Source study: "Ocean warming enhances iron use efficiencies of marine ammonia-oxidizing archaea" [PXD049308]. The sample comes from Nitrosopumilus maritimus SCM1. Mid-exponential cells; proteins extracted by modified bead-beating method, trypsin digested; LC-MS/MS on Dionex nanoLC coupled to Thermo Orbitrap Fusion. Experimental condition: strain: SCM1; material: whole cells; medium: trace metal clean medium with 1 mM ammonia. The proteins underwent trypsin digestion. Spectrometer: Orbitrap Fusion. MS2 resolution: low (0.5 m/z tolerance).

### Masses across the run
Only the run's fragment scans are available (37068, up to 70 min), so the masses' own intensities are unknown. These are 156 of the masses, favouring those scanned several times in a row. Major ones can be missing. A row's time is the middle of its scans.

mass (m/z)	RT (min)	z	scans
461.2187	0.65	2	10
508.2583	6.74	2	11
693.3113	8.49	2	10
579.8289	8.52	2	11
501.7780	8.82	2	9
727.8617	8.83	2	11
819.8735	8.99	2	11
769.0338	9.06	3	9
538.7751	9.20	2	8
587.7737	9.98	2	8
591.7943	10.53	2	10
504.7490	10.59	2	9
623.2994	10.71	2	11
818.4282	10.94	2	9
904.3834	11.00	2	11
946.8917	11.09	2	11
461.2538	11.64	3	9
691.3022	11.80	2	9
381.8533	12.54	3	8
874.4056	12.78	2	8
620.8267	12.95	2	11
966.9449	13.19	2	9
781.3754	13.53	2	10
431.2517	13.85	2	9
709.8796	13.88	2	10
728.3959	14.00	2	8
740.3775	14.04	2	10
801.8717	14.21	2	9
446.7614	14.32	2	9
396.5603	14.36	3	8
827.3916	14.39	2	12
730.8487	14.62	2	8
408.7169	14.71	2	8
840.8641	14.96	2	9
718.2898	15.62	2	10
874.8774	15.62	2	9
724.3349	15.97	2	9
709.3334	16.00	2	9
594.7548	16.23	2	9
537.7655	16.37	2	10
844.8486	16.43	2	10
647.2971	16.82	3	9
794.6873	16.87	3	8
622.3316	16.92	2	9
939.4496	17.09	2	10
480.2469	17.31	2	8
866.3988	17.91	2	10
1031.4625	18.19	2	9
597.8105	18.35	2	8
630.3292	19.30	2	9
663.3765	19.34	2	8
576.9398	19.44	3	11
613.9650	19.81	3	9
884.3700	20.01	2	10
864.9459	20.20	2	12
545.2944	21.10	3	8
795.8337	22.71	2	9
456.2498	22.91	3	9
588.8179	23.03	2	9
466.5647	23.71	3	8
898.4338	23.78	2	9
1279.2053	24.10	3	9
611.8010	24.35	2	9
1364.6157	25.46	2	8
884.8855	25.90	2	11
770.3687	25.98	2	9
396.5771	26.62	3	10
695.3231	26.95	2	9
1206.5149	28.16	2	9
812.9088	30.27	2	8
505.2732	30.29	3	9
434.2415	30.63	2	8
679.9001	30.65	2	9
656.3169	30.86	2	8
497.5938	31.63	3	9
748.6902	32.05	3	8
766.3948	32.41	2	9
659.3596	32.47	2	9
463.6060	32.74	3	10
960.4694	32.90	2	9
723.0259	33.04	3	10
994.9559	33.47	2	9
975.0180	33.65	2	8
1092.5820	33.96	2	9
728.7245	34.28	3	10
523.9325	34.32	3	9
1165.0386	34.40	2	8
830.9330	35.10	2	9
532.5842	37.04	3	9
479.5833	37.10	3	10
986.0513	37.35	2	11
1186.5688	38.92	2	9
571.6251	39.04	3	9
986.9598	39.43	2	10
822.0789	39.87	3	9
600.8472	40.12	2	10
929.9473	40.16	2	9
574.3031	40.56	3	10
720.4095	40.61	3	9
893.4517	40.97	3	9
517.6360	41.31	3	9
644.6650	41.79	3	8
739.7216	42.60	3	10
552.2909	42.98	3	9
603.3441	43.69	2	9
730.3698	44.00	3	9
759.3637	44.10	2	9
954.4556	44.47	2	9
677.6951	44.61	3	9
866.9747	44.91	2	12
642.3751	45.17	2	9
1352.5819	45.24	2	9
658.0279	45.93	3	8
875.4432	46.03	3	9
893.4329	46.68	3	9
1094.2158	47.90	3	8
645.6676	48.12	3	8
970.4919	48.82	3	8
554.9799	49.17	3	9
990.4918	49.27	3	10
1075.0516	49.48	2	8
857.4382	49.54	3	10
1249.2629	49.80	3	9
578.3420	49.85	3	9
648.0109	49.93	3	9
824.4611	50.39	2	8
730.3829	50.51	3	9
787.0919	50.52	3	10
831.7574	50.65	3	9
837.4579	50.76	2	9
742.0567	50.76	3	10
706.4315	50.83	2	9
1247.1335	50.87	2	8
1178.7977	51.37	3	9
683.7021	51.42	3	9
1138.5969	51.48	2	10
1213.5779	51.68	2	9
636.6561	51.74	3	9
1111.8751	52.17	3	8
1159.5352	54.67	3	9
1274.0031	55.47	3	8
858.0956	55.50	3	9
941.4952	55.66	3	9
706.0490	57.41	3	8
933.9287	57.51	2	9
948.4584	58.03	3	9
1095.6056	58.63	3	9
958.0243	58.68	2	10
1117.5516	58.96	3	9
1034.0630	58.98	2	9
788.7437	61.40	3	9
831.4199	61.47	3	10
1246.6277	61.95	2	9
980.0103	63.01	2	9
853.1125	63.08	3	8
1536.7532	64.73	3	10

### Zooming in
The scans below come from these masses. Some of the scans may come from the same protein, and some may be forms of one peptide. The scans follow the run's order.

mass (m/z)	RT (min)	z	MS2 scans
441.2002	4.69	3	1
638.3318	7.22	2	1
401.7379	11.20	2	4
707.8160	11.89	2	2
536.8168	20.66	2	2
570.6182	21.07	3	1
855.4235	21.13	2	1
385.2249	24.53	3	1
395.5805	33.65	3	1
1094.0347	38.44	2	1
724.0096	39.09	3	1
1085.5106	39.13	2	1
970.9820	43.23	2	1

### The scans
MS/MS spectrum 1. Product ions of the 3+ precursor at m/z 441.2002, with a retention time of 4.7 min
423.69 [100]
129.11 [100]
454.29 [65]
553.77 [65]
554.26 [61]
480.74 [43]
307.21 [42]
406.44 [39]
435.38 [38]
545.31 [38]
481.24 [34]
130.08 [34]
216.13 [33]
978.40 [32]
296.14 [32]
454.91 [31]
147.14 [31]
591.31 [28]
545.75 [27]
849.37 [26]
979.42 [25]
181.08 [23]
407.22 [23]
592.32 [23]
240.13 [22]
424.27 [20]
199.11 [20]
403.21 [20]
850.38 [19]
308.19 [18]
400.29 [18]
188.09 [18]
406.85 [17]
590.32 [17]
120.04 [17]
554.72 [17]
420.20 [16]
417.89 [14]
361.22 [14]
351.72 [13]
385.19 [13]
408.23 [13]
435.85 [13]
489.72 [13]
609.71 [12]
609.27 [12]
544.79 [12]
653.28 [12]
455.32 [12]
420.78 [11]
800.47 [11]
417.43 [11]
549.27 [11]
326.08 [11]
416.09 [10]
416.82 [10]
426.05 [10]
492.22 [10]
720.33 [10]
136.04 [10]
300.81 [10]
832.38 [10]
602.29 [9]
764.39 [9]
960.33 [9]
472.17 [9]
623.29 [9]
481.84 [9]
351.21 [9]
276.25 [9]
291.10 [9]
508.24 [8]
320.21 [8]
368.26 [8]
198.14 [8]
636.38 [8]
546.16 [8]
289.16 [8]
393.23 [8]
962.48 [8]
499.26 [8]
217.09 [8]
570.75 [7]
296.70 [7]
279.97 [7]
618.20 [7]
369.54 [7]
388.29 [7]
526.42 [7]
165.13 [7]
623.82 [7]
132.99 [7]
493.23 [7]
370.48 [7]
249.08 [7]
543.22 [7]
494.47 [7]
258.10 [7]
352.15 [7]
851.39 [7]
Labelled peaks:
147.14  y1
307.21  y2
454.29  y3
591.31  y4
296.14  y4^2
720.33  y5
849.37  y6
978.40  y7
489.72  y7^2
553.77  y8^2
216.13  b2
602.29  b5
508.24  b8^2
129.11  y1-18
289.16  y2-18
832.38  y6-17
198.14  b2-18
199.11  b2-17
499.26  b8-18^2
188.09  a2
435.38  prec-18^3
120.04  Imm-F
979.42  y7 13C
Rank 1: SQKEEEHFC[+57.0215]K
Confidence in the match: 99%
Other possibilities: nothing close
Protein: Roadblock/LC7 family protein (Nmar_0756, A9A4G3)

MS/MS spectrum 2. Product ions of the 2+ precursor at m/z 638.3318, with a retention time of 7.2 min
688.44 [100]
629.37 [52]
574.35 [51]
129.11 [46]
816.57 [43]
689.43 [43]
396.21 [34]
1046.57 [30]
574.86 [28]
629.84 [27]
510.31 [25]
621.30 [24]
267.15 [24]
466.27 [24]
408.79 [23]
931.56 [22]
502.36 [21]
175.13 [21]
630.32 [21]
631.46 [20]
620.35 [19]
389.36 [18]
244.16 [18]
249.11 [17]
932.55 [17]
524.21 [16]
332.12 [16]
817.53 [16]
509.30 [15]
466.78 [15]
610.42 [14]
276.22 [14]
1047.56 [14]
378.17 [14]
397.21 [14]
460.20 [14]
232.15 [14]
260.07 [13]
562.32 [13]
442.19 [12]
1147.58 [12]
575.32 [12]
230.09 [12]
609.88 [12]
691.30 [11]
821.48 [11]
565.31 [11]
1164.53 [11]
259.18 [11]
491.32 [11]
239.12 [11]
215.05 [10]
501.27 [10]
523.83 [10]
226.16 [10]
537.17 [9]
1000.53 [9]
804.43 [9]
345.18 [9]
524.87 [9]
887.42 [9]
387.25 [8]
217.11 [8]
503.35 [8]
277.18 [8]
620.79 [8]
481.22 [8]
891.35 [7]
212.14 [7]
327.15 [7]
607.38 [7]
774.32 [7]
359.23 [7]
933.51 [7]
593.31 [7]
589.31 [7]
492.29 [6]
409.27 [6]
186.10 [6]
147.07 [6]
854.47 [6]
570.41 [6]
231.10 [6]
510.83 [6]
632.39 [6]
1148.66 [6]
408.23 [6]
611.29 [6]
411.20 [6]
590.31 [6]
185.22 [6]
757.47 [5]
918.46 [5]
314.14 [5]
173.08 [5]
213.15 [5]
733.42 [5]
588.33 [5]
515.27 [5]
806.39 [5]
Labelled peaks:
175.13  y1
276.22  y2
389.36  y3
502.36  y4
631.46  y5
688.44  y6
816.57  y7
408.79  y7^2
931.56  y8
466.27  y8^2
1046.57  y9
523.83  y9^2
1147.58  y10
574.35  y10^2
609.88  y11^2
129.11  b2
230.09  b3
345.18  b4
460.20  b5
588.33  b6
774.32  b8
887.42  b9
1000.53  b10
259.18  y2-17
212.14  b3-18
327.15  b4-18
442.19  b5-18
570.41  b6-18
757.47  b8-17
629.37  prec-18^2
503.35  y4 13C
632.39  y5 13C
689.43  y6 13C
817.53  y7 13C
1047.56  y9 13C
1148.66  y10 13C
Rank 1: GATDDKGELITR
Confidence in the match: 99%
Other possibilities: nothing close
Protein: Peptidase M20 (Nmar_0692, A9A499)

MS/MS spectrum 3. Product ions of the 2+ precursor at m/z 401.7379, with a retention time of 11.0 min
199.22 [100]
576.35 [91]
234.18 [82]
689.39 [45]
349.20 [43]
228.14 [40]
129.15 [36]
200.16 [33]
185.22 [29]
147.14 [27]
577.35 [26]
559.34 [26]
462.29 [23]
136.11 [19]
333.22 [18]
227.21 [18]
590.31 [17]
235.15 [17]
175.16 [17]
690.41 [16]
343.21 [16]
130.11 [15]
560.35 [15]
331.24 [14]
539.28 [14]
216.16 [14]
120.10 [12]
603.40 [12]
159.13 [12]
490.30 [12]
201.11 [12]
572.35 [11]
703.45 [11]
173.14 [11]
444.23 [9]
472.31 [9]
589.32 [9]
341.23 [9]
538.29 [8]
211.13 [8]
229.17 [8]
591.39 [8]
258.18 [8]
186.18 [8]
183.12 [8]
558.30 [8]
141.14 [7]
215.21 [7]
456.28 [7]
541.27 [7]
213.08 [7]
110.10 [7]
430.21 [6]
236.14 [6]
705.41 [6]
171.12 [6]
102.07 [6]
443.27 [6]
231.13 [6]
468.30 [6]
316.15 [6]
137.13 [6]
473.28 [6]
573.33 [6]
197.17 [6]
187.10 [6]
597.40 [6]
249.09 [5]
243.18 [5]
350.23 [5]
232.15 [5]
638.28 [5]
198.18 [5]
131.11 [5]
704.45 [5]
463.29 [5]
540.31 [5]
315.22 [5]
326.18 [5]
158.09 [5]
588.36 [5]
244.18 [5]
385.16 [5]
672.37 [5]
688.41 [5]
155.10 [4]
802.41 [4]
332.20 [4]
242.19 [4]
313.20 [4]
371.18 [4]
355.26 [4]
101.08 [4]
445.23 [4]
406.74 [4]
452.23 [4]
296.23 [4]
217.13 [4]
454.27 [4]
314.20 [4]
Labelled peaks:
147.14  y1
234.18  y2
349.20  y3
462.29  y4
576.35  y5
689.39  y6
227.21  b2
341.23  b3
454.27  b4
129.15  y1-18
216.16  y2-18
444.23  y4-18
558.30  y5-18
559.34  y5-17
672.37  y6-17
199.22  a2
313.20  a3
350.23  y3 13C
463.29  y4 13C
577.35  y5 13C
690.41  y6 13C
Rank 1: IINLDSK
Confidence in the match: 99%
Other possibilities: nothing close
Protein: Roadblock/LC7 family protein (Nmar_0756, A9A4G3)

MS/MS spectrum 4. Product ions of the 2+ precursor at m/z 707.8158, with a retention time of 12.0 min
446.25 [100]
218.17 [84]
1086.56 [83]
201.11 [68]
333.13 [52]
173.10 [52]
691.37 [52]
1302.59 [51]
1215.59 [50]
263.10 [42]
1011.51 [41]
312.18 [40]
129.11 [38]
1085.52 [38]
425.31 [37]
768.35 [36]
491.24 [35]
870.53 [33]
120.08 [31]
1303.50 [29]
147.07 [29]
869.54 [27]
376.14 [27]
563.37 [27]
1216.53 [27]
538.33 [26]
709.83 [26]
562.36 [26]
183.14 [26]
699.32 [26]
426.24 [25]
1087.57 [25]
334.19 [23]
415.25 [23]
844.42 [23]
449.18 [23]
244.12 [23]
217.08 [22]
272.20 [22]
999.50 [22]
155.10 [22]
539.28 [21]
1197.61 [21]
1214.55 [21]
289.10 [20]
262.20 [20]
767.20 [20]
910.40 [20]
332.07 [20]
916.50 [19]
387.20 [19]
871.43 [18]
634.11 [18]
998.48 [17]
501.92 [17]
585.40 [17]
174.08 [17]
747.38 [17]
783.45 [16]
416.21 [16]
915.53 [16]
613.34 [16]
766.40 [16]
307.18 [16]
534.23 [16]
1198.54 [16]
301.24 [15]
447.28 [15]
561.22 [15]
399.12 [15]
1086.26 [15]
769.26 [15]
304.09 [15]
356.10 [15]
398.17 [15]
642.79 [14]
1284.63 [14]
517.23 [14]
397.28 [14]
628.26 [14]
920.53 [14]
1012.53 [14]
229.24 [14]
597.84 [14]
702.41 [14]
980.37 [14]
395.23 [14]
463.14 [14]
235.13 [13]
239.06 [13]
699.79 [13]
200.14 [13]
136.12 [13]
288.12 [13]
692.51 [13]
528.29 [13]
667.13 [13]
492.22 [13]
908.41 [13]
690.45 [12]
Labelled peaks:
147.07  y1
262.20  y2
425.31  y3
538.33  y4
869.54  y7
998.48  y8
1085.52  y9
1214.55  y10
201.11  b2
129.11  y1-18
183.14  b2-18
312.18  b3-18
399.12  b4-18
528.29  b5-18
173.10  a2
136.12  Imm-Y
Rank 1: LSESESDELYDK
Confidence in the match: 99%
Other possibilities: nothing close
Protein: Histidine triad (HIT) protein (Nmar_1025, A9A3I9)

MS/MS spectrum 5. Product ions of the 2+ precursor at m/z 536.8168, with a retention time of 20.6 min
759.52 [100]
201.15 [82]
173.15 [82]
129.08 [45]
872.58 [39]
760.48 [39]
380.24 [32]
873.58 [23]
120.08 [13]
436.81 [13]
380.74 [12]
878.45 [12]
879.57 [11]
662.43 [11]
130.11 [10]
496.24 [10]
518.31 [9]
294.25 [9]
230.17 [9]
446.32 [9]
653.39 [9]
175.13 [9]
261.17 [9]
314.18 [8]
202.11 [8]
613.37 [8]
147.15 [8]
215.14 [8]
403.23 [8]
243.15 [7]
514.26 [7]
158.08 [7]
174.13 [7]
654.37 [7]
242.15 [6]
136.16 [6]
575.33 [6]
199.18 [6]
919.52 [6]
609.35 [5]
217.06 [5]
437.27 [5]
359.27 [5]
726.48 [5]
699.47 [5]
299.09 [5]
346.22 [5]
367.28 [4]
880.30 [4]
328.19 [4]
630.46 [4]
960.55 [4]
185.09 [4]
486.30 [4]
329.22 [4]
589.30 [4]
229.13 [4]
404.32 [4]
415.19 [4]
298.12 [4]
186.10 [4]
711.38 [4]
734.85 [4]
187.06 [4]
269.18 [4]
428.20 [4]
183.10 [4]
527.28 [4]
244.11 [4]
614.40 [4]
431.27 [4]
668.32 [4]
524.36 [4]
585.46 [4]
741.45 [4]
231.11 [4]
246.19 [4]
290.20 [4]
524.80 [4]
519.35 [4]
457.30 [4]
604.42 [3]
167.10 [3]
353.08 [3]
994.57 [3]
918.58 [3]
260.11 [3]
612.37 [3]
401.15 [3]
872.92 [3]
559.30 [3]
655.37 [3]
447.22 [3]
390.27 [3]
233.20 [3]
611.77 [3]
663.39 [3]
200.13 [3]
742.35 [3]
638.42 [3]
Labelled peaks:
147.15  y1
246.19  y2
359.27  y3
446.32  y4
575.33  y5
662.43  y6
759.52  y7
380.24  y7^2
872.58  y8
436.81  y8^2
201.15  b2
314.18  b3
129.08  y1-18
741.45  y7-18
183.10  b2-18
609.35  b6-18
173.15  a2
447.22  y4 13C
663.39  y6 13C
760.48  y7 13C
Rank 1: TVLPSESLVK
Confidence in the match: 99%
Other possibilities: nothing close
Protein: Peptidase M20 (Nmar_0692, A9A499)

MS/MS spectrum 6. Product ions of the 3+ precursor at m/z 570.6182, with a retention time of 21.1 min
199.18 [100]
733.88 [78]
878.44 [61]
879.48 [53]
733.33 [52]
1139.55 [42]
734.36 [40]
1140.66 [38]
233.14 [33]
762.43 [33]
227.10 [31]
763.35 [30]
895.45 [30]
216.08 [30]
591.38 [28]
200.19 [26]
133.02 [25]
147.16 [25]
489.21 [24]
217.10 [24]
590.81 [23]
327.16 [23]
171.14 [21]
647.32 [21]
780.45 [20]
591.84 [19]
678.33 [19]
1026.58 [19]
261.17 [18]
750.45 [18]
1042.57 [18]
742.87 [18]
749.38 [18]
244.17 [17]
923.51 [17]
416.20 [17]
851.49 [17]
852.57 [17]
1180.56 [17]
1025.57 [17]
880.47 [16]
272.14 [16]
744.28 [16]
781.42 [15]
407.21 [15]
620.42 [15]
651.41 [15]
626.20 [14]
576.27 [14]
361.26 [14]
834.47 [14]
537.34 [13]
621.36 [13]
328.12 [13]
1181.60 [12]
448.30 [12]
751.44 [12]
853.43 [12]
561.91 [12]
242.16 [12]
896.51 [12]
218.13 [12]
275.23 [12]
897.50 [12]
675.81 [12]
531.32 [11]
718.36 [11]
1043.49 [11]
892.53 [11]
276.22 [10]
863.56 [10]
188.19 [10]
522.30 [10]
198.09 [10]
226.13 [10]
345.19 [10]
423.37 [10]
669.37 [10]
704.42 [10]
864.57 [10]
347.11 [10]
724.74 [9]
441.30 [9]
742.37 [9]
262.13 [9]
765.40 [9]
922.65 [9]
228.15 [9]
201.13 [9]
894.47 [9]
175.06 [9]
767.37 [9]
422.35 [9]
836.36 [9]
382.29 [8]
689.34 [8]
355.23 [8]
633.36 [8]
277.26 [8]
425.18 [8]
Labelled peaks:
147.16  y1
275.23  y2
422.35  y3
537.34  y4
651.41  y5
780.45  y6
895.45  y7
448.30  y7^2
1042.57  y8
1139.55  y9
678.33  y11^2
742.37  y12^2
227.10  b2
355.23  b3
718.36  b12^2
633.36  y5-18
762.43  y6-18
199.18  a2
896.51  y7 13C
1043.49  y8 13C
1140.66  y9 13C
Rank 1: LIQSEPFDENDFKK
Confidence in the match: 99%
Other possibilities: nothing close
Protein: Peptidase M20 (Nmar_0692, A9A499)

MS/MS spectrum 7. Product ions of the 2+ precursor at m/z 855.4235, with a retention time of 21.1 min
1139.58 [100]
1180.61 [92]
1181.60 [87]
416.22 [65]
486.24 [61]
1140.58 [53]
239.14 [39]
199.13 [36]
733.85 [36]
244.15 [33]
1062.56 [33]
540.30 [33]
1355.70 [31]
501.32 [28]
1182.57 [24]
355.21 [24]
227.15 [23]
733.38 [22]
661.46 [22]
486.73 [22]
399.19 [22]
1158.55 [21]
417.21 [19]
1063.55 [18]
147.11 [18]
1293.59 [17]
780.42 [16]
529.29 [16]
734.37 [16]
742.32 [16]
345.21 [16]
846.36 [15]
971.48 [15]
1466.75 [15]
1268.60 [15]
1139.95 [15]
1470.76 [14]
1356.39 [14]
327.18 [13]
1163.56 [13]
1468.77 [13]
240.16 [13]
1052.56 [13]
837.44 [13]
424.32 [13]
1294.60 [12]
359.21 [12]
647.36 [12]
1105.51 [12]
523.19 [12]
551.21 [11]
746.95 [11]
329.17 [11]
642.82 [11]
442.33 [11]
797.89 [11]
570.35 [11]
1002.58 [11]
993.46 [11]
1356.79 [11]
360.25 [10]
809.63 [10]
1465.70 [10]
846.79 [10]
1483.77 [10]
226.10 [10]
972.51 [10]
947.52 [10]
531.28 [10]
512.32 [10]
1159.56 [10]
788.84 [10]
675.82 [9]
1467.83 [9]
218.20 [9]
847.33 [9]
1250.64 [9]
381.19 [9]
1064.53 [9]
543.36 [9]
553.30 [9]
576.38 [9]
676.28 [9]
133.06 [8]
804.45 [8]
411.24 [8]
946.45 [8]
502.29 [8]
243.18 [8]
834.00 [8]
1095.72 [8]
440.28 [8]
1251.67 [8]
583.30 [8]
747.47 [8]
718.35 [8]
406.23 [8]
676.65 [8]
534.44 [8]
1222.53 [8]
Same neutral mass as scan 6, in a different charge state and at about the same time. The peaks in common include that scan's b2, b3, b12^2, y1, y6, y9 and y12^2.
Labelled peaks:
147.11  y1
780.42  y6
1139.58  y9
570.35  y9^2
1268.60  y10
1355.70  y11
1483.77  y12
742.32  y12^2
227.15  b2
355.21  b3
442.33  b4
718.35  b12^2
1465.70  y12-18
424.32  b4-18
553.30  b5-18
199.13  a2
327.18  a3
543.36  a5
846.36  prec-18^2
Rank 1: LIQSEPFDENDFKK
Confidence in the match: 90%
Other possibilities: nothing close
Protein: Peptidase M20 (Nmar_0692, A9A499)

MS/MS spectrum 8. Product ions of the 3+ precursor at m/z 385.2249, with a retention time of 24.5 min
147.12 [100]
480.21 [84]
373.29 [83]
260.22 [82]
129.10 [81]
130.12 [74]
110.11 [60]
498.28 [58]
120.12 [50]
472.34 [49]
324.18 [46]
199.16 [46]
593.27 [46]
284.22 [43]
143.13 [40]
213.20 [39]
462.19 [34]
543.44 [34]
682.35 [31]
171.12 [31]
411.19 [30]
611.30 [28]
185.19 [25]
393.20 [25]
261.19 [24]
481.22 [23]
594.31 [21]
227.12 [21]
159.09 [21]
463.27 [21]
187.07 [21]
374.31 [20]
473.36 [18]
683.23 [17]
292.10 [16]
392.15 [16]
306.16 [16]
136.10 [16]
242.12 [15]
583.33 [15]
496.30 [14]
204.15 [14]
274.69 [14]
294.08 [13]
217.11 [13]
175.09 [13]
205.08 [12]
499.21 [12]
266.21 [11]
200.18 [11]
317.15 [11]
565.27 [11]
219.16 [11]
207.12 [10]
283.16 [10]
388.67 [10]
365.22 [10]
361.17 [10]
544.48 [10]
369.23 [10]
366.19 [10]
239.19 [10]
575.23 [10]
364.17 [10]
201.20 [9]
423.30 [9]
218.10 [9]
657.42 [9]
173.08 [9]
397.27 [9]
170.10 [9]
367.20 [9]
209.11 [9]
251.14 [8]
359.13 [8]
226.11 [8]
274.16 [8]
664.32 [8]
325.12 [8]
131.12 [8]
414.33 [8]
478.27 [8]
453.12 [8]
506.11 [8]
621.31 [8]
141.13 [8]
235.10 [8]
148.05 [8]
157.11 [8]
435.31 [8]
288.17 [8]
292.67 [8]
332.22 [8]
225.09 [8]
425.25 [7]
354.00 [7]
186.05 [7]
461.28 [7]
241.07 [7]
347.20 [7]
Labelled peaks:
147.12  y1
260.22  y2
373.29  y3
472.34  y4
543.44  y5
187.07  b2
324.18  b3
411.19  b4
498.28  b5
611.30  b6
682.35  b7
129.10  y1-18
393.20  b4-18
159.09  a2
306.16  b3-18 or b6^2
110.11  Imm-H
374.31  y3 13C
473.36  y4 13C
499.21  b5 13C
544.48  y5 13C
683.23  b7 13C
Rank 1: DAHSSLAVLIK
Confidence in the match: 99%
Other possibilities: nothing close
Protein: Peptidase M20 (Nmar_0692, A9A499)

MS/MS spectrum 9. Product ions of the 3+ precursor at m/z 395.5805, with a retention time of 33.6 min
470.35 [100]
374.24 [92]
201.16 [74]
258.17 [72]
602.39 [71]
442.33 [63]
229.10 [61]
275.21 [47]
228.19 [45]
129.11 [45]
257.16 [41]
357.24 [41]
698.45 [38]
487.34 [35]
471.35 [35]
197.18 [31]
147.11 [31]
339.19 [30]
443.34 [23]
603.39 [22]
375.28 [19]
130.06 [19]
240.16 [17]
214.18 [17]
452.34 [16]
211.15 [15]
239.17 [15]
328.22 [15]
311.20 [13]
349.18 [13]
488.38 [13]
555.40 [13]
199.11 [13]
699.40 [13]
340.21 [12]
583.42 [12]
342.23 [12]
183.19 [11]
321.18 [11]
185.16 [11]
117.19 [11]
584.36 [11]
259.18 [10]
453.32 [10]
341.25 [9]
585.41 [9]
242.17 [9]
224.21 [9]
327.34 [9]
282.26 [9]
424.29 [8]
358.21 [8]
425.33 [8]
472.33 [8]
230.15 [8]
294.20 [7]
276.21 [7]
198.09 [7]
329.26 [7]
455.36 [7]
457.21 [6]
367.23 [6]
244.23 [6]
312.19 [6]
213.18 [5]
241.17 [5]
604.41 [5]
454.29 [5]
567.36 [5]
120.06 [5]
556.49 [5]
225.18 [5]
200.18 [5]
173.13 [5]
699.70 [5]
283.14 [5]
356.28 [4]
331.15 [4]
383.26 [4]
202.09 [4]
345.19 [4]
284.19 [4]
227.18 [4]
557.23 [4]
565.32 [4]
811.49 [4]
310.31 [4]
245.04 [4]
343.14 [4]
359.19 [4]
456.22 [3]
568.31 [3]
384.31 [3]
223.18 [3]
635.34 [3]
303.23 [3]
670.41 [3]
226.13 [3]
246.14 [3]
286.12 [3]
Labelled peaks:
147.11  y1
275.21  y2
374.24  y3
487.34  y4
602.39  y5
242.17  b2
357.24  b3
470.35  b4
583.42  b5
698.45  b6
811.49  b7
129.11  y1-18
257.16  y2-18
356.28  y3-18
224.21  b2-18
339.19  b3-18
452.34  b4-18
214.18  a2
375.28  y3 13C
471.35  b4 13C
488.38  y4 13C
603.39  y5 13C
699.40  b6 13C
Rank 1: KIDLLDIVQK
Confidence in the match: 99%
Other possibilities: nothing close
Protein: Roadblock/LC7 family protein (Nmar_0756, A9A4G3)

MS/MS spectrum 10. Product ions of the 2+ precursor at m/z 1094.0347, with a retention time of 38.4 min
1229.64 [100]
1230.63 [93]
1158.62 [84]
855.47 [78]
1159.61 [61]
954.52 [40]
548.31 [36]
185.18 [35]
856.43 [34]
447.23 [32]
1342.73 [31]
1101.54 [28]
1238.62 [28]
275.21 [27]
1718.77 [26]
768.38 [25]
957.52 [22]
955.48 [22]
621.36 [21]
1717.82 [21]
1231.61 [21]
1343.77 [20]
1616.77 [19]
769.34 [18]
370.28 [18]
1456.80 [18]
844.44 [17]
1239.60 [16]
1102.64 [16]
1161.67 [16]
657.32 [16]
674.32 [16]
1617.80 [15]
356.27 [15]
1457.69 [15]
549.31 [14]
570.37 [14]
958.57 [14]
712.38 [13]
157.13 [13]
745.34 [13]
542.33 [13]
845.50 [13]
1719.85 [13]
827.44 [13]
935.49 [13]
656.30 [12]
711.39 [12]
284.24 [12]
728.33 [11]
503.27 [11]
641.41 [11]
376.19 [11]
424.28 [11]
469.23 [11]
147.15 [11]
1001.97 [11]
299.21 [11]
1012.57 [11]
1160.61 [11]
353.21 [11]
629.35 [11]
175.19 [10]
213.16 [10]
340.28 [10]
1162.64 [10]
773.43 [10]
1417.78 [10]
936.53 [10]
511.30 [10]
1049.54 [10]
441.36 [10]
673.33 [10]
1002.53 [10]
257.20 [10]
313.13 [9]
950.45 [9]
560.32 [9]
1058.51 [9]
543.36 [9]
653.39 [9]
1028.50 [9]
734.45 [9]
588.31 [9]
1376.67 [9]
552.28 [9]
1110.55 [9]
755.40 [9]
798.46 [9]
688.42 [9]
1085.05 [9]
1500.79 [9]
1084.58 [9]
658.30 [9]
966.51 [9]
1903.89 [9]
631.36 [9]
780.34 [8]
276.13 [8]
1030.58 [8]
Labelled peaks:
147.15  y1
275.21  y3
447.23  y5
548.31  y6
711.39  y7
768.38  y8
855.47  y9
954.52  y10
1101.54  y11
1158.62  y12
1229.64  y13
1342.73  y14
1456.80  y15
1616.77  y16
1717.82  y17
185.18  b2
284.24  b3
469.23  b6
570.37  b7
844.44  b9
957.52  b10
1028.50  b11
257.20  y3-18
552.28  b7-18
712.38  b8-18
827.44  b9-17
157.13  a2
370.28  a5
441.36  a6
542.33  a7
549.31  y6 13C
856.43  y9 13C
955.48  y10 13C
958.57  b10 13C
1102.64  y11 13C
1159.61  y12 13C
1230.63  y13 13C
1343.77  y14 13C
1457.69  y15 13C
1617.80  y16 13C
1718.77  y17 13C
Rank 1: ALVGGATC[+57.0215]NIAGFVSGYTGDGAK at M+1
Confidence in the match: 99%
Other possibilities: nothing close
Protein: Peptidase M20 (Nmar_0692, A9A499)

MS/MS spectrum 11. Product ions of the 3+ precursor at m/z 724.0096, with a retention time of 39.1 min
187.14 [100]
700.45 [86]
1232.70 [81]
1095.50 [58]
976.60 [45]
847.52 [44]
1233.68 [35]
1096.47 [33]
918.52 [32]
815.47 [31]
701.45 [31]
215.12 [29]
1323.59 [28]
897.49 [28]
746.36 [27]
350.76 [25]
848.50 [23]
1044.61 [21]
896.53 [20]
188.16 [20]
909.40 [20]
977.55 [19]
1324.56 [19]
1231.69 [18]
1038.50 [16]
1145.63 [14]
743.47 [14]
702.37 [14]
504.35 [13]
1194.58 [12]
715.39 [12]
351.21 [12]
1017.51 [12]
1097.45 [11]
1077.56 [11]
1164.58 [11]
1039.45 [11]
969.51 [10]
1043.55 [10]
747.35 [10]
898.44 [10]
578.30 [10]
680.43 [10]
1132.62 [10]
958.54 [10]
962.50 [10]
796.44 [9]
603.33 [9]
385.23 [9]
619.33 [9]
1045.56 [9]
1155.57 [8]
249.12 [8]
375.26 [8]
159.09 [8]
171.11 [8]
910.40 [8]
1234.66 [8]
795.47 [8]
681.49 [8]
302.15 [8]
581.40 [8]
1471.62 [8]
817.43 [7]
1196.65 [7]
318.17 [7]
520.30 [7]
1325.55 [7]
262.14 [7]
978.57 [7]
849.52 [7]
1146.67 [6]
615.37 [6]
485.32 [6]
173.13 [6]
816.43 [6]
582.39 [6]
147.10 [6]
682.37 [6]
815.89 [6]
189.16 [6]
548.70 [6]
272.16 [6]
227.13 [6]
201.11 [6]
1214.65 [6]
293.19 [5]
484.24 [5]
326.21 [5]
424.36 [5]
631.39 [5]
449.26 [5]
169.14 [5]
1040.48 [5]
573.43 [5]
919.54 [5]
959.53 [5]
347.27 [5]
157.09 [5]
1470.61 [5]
Labelled peaks:
262.14  y2
375.26  y3
504.35  y4
700.45  y6
350.76  y6^2
847.52  y7
424.36  y7^2
976.60  y8
1132.62  y10
272.16  b2
484.24  b4
746.36  b6
909.40  b7
1038.50  b8
1095.50  b9
1194.58  b10
1323.59  b11
1470.61  b12
157.09  y1-18
958.54  y8-18
351.21  b3-18
603.33  y5 or a5
701.45  y6 13C
747.35  b6 13C
848.50  y7 13C
910.40  b7 13C
977.55  y8 13C
1039.45  b8 13C
1096.47  b9 13C
1324.56  b11 13C
Rank 1: DRPDFDYEGVEFPVEISR
Confidence in the match: 99%
Other possibilities: nothing close
Protein: Phosphoesterase PA-phosphatase related (Nmar_0501, A9A1Y4)

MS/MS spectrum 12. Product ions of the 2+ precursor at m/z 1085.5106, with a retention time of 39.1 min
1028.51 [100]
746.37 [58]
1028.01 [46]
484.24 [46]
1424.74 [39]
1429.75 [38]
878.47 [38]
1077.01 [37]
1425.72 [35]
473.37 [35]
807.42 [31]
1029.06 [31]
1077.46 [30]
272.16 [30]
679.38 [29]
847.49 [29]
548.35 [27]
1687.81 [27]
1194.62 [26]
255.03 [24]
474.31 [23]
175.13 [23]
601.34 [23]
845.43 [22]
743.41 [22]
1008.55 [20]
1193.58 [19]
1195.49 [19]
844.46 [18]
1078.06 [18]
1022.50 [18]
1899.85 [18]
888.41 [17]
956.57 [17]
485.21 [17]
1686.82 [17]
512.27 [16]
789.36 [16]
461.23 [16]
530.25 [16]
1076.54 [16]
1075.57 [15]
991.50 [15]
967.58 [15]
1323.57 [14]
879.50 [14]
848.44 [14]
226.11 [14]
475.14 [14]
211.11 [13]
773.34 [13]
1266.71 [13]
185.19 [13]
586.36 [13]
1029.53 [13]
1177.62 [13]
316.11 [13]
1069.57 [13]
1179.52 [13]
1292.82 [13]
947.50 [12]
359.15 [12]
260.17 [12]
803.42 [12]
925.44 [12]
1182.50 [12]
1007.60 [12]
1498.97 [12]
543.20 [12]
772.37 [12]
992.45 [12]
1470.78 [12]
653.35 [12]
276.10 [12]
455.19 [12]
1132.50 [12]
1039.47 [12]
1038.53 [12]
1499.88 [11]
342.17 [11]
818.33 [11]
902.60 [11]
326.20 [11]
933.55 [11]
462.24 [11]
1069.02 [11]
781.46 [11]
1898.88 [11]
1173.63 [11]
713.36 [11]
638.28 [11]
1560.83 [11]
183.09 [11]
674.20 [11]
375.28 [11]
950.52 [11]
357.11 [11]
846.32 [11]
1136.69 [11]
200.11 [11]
The same neutral mass as scan 11, at another charge and at about the same time. The peaks in common include scan 11's b6, b8, b10, b11, b12, y3, y7 and y10.
Labelled peaks:
175.13  y1
375.28  y3
847.49  y7
1075.57  y9
1132.50  y10
1424.74  y12
1686.82  y14
1898.88  y16
1028.01  y17^2
272.16  b2
484.24  b4
746.37  b6
1038.53  b8
548.35  b9^2
1194.62  b10
1323.57  b11
1470.78  b12
586.36  y5-17
255.03  b2-17
1077.46  b9-18
1076.54  prec-18^2
485.21  b4 13C
848.44  y7 13C
1195.49  b10 13C
1425.72  y12 13C
Rank 1: DRPDFDYEGVEFPVEISR
Confidence in the match: 99%
Other possibilities: nothing close
Protein: Phosphoesterase PA-phosphatase related (Nmar_0501, A9A1Y4)

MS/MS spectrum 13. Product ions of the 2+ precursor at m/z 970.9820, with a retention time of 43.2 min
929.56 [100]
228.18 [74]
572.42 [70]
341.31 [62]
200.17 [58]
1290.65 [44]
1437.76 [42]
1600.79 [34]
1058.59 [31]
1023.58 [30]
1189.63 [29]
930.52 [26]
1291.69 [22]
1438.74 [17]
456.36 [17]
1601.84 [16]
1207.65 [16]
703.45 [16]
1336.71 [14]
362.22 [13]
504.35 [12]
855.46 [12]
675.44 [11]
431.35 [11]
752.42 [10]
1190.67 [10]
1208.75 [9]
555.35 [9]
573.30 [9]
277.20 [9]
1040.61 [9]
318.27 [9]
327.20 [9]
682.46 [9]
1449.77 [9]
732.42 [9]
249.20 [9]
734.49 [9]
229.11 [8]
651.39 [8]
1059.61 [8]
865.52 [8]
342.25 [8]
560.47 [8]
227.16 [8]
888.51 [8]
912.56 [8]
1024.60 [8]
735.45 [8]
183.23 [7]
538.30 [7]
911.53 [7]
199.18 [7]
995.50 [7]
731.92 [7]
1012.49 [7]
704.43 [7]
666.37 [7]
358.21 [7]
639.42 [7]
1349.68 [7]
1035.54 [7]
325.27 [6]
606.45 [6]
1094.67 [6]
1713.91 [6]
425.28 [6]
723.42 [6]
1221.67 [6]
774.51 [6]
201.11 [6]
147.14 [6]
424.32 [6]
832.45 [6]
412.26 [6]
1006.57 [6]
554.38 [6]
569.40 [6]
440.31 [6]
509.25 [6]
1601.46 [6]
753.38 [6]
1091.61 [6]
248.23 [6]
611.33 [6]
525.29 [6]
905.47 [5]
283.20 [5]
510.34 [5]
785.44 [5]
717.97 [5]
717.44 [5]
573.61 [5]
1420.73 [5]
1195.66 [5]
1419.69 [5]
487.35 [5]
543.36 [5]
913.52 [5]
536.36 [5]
Labelled peaks:
147.14  y1
248.23  y2
362.22  y3
572.42  y5
703.45  y6
832.45  y7
929.56  y8
1058.59  y9
1189.63  y10
1290.65  y11
1437.76  y12
1600.79  y13
1713.91  y14
228.18  b2
341.31  b3
504.35  b4
651.39  b5
752.42  b6
1012.49  b8
554.38  y5-18
555.35  y5-17
911.53  y8-18
912.56  y8-17
456.36  y8-18^2
1040.61  y9-18
1419.69  y12-18
1420.73  y12-17
487.35  b4-17
734.49  b6-18
865.52  b7-18
995.50  b8-17
1091.61  b9-18
1221.67  b10-17
1449.77  b12-17
200.17  a2
855.46  a7
573.30  y5 13C
704.43  y6 13C
753.38  b6 13C
913.52  y8-17 13C
930.52  y8 13C
1059.61  y9 13C
1190.67  y10 13C
1291.69  y11 13C
1438.74  y12 13C
Rank 1: NIIYFTMEPEMPINTK
Confidence in the match: 99%
Other possibilities: nothing close
Protein: Roadblock/LC7 family protein (Nmar_0756, A9A4G3)

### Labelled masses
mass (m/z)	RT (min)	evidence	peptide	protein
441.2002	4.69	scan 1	SQKEEEHFC[+57.0215]K	Roadblock/LC7 family protein (A9A4G3)
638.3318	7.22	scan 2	GATDDKGELITR	Peptidase M20 (A9A499)
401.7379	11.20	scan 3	IINLDSK	Roadblock/LC7 family protein (A9A4G3)
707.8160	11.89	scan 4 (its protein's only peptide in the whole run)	LSESESDELYDK	Histidine triad (HIT) protein (A9A3I9) (rests on one peptide)
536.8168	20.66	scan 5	TVLPSESLVK	Peptidase M20 (A9A499)
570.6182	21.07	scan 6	LIQSEPFDENDFKK	Peptidase M20 (A9A499)
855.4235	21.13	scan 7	LIQSEPFDENDFKK	Peptidase M20 (A9A499)
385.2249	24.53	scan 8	DAHSSLAVLIK	Peptidase M20 (A9A499)
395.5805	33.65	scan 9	KIDLLDIVQK	Roadblock/LC7 family protein (A9A4G3)
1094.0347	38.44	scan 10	ALVGGATC[+57.0215]NIAGFVSGYTGDGAK at M+1	Peptidase M20 (A9A499)
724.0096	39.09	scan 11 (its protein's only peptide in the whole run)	DRPDFDYEGVEFPVEISR	Phosphoesterase PA-phosphatase related (A9A1Y4) (rests on one peptide)
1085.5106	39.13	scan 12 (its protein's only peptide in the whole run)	DRPDFDYEGVEFPVEISR	Phosphoesterase PA-phosphatase related (A9A1Y4) (rests on one peptide)
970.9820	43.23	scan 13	NIIYFTMEPEMPINTK	Roadblock/LC7 family protein (A9A4G3)

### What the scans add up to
- Scans 1, 3, 9 and 13: 4 peptides of Roadblock/LC7 family protein (Nmar_0756, A9A4G3). These scans cover residues 5-21, 48-57 and 96-111 of its 125 residues.
- Scans 2, 5, 6, 7, 8 and 10: 5 peptides of Peptidase M20 (Nmar_0692, A9A499). These scans cover residues 114-125, 209-219, 258-271 and 290-322 of its 450 residues.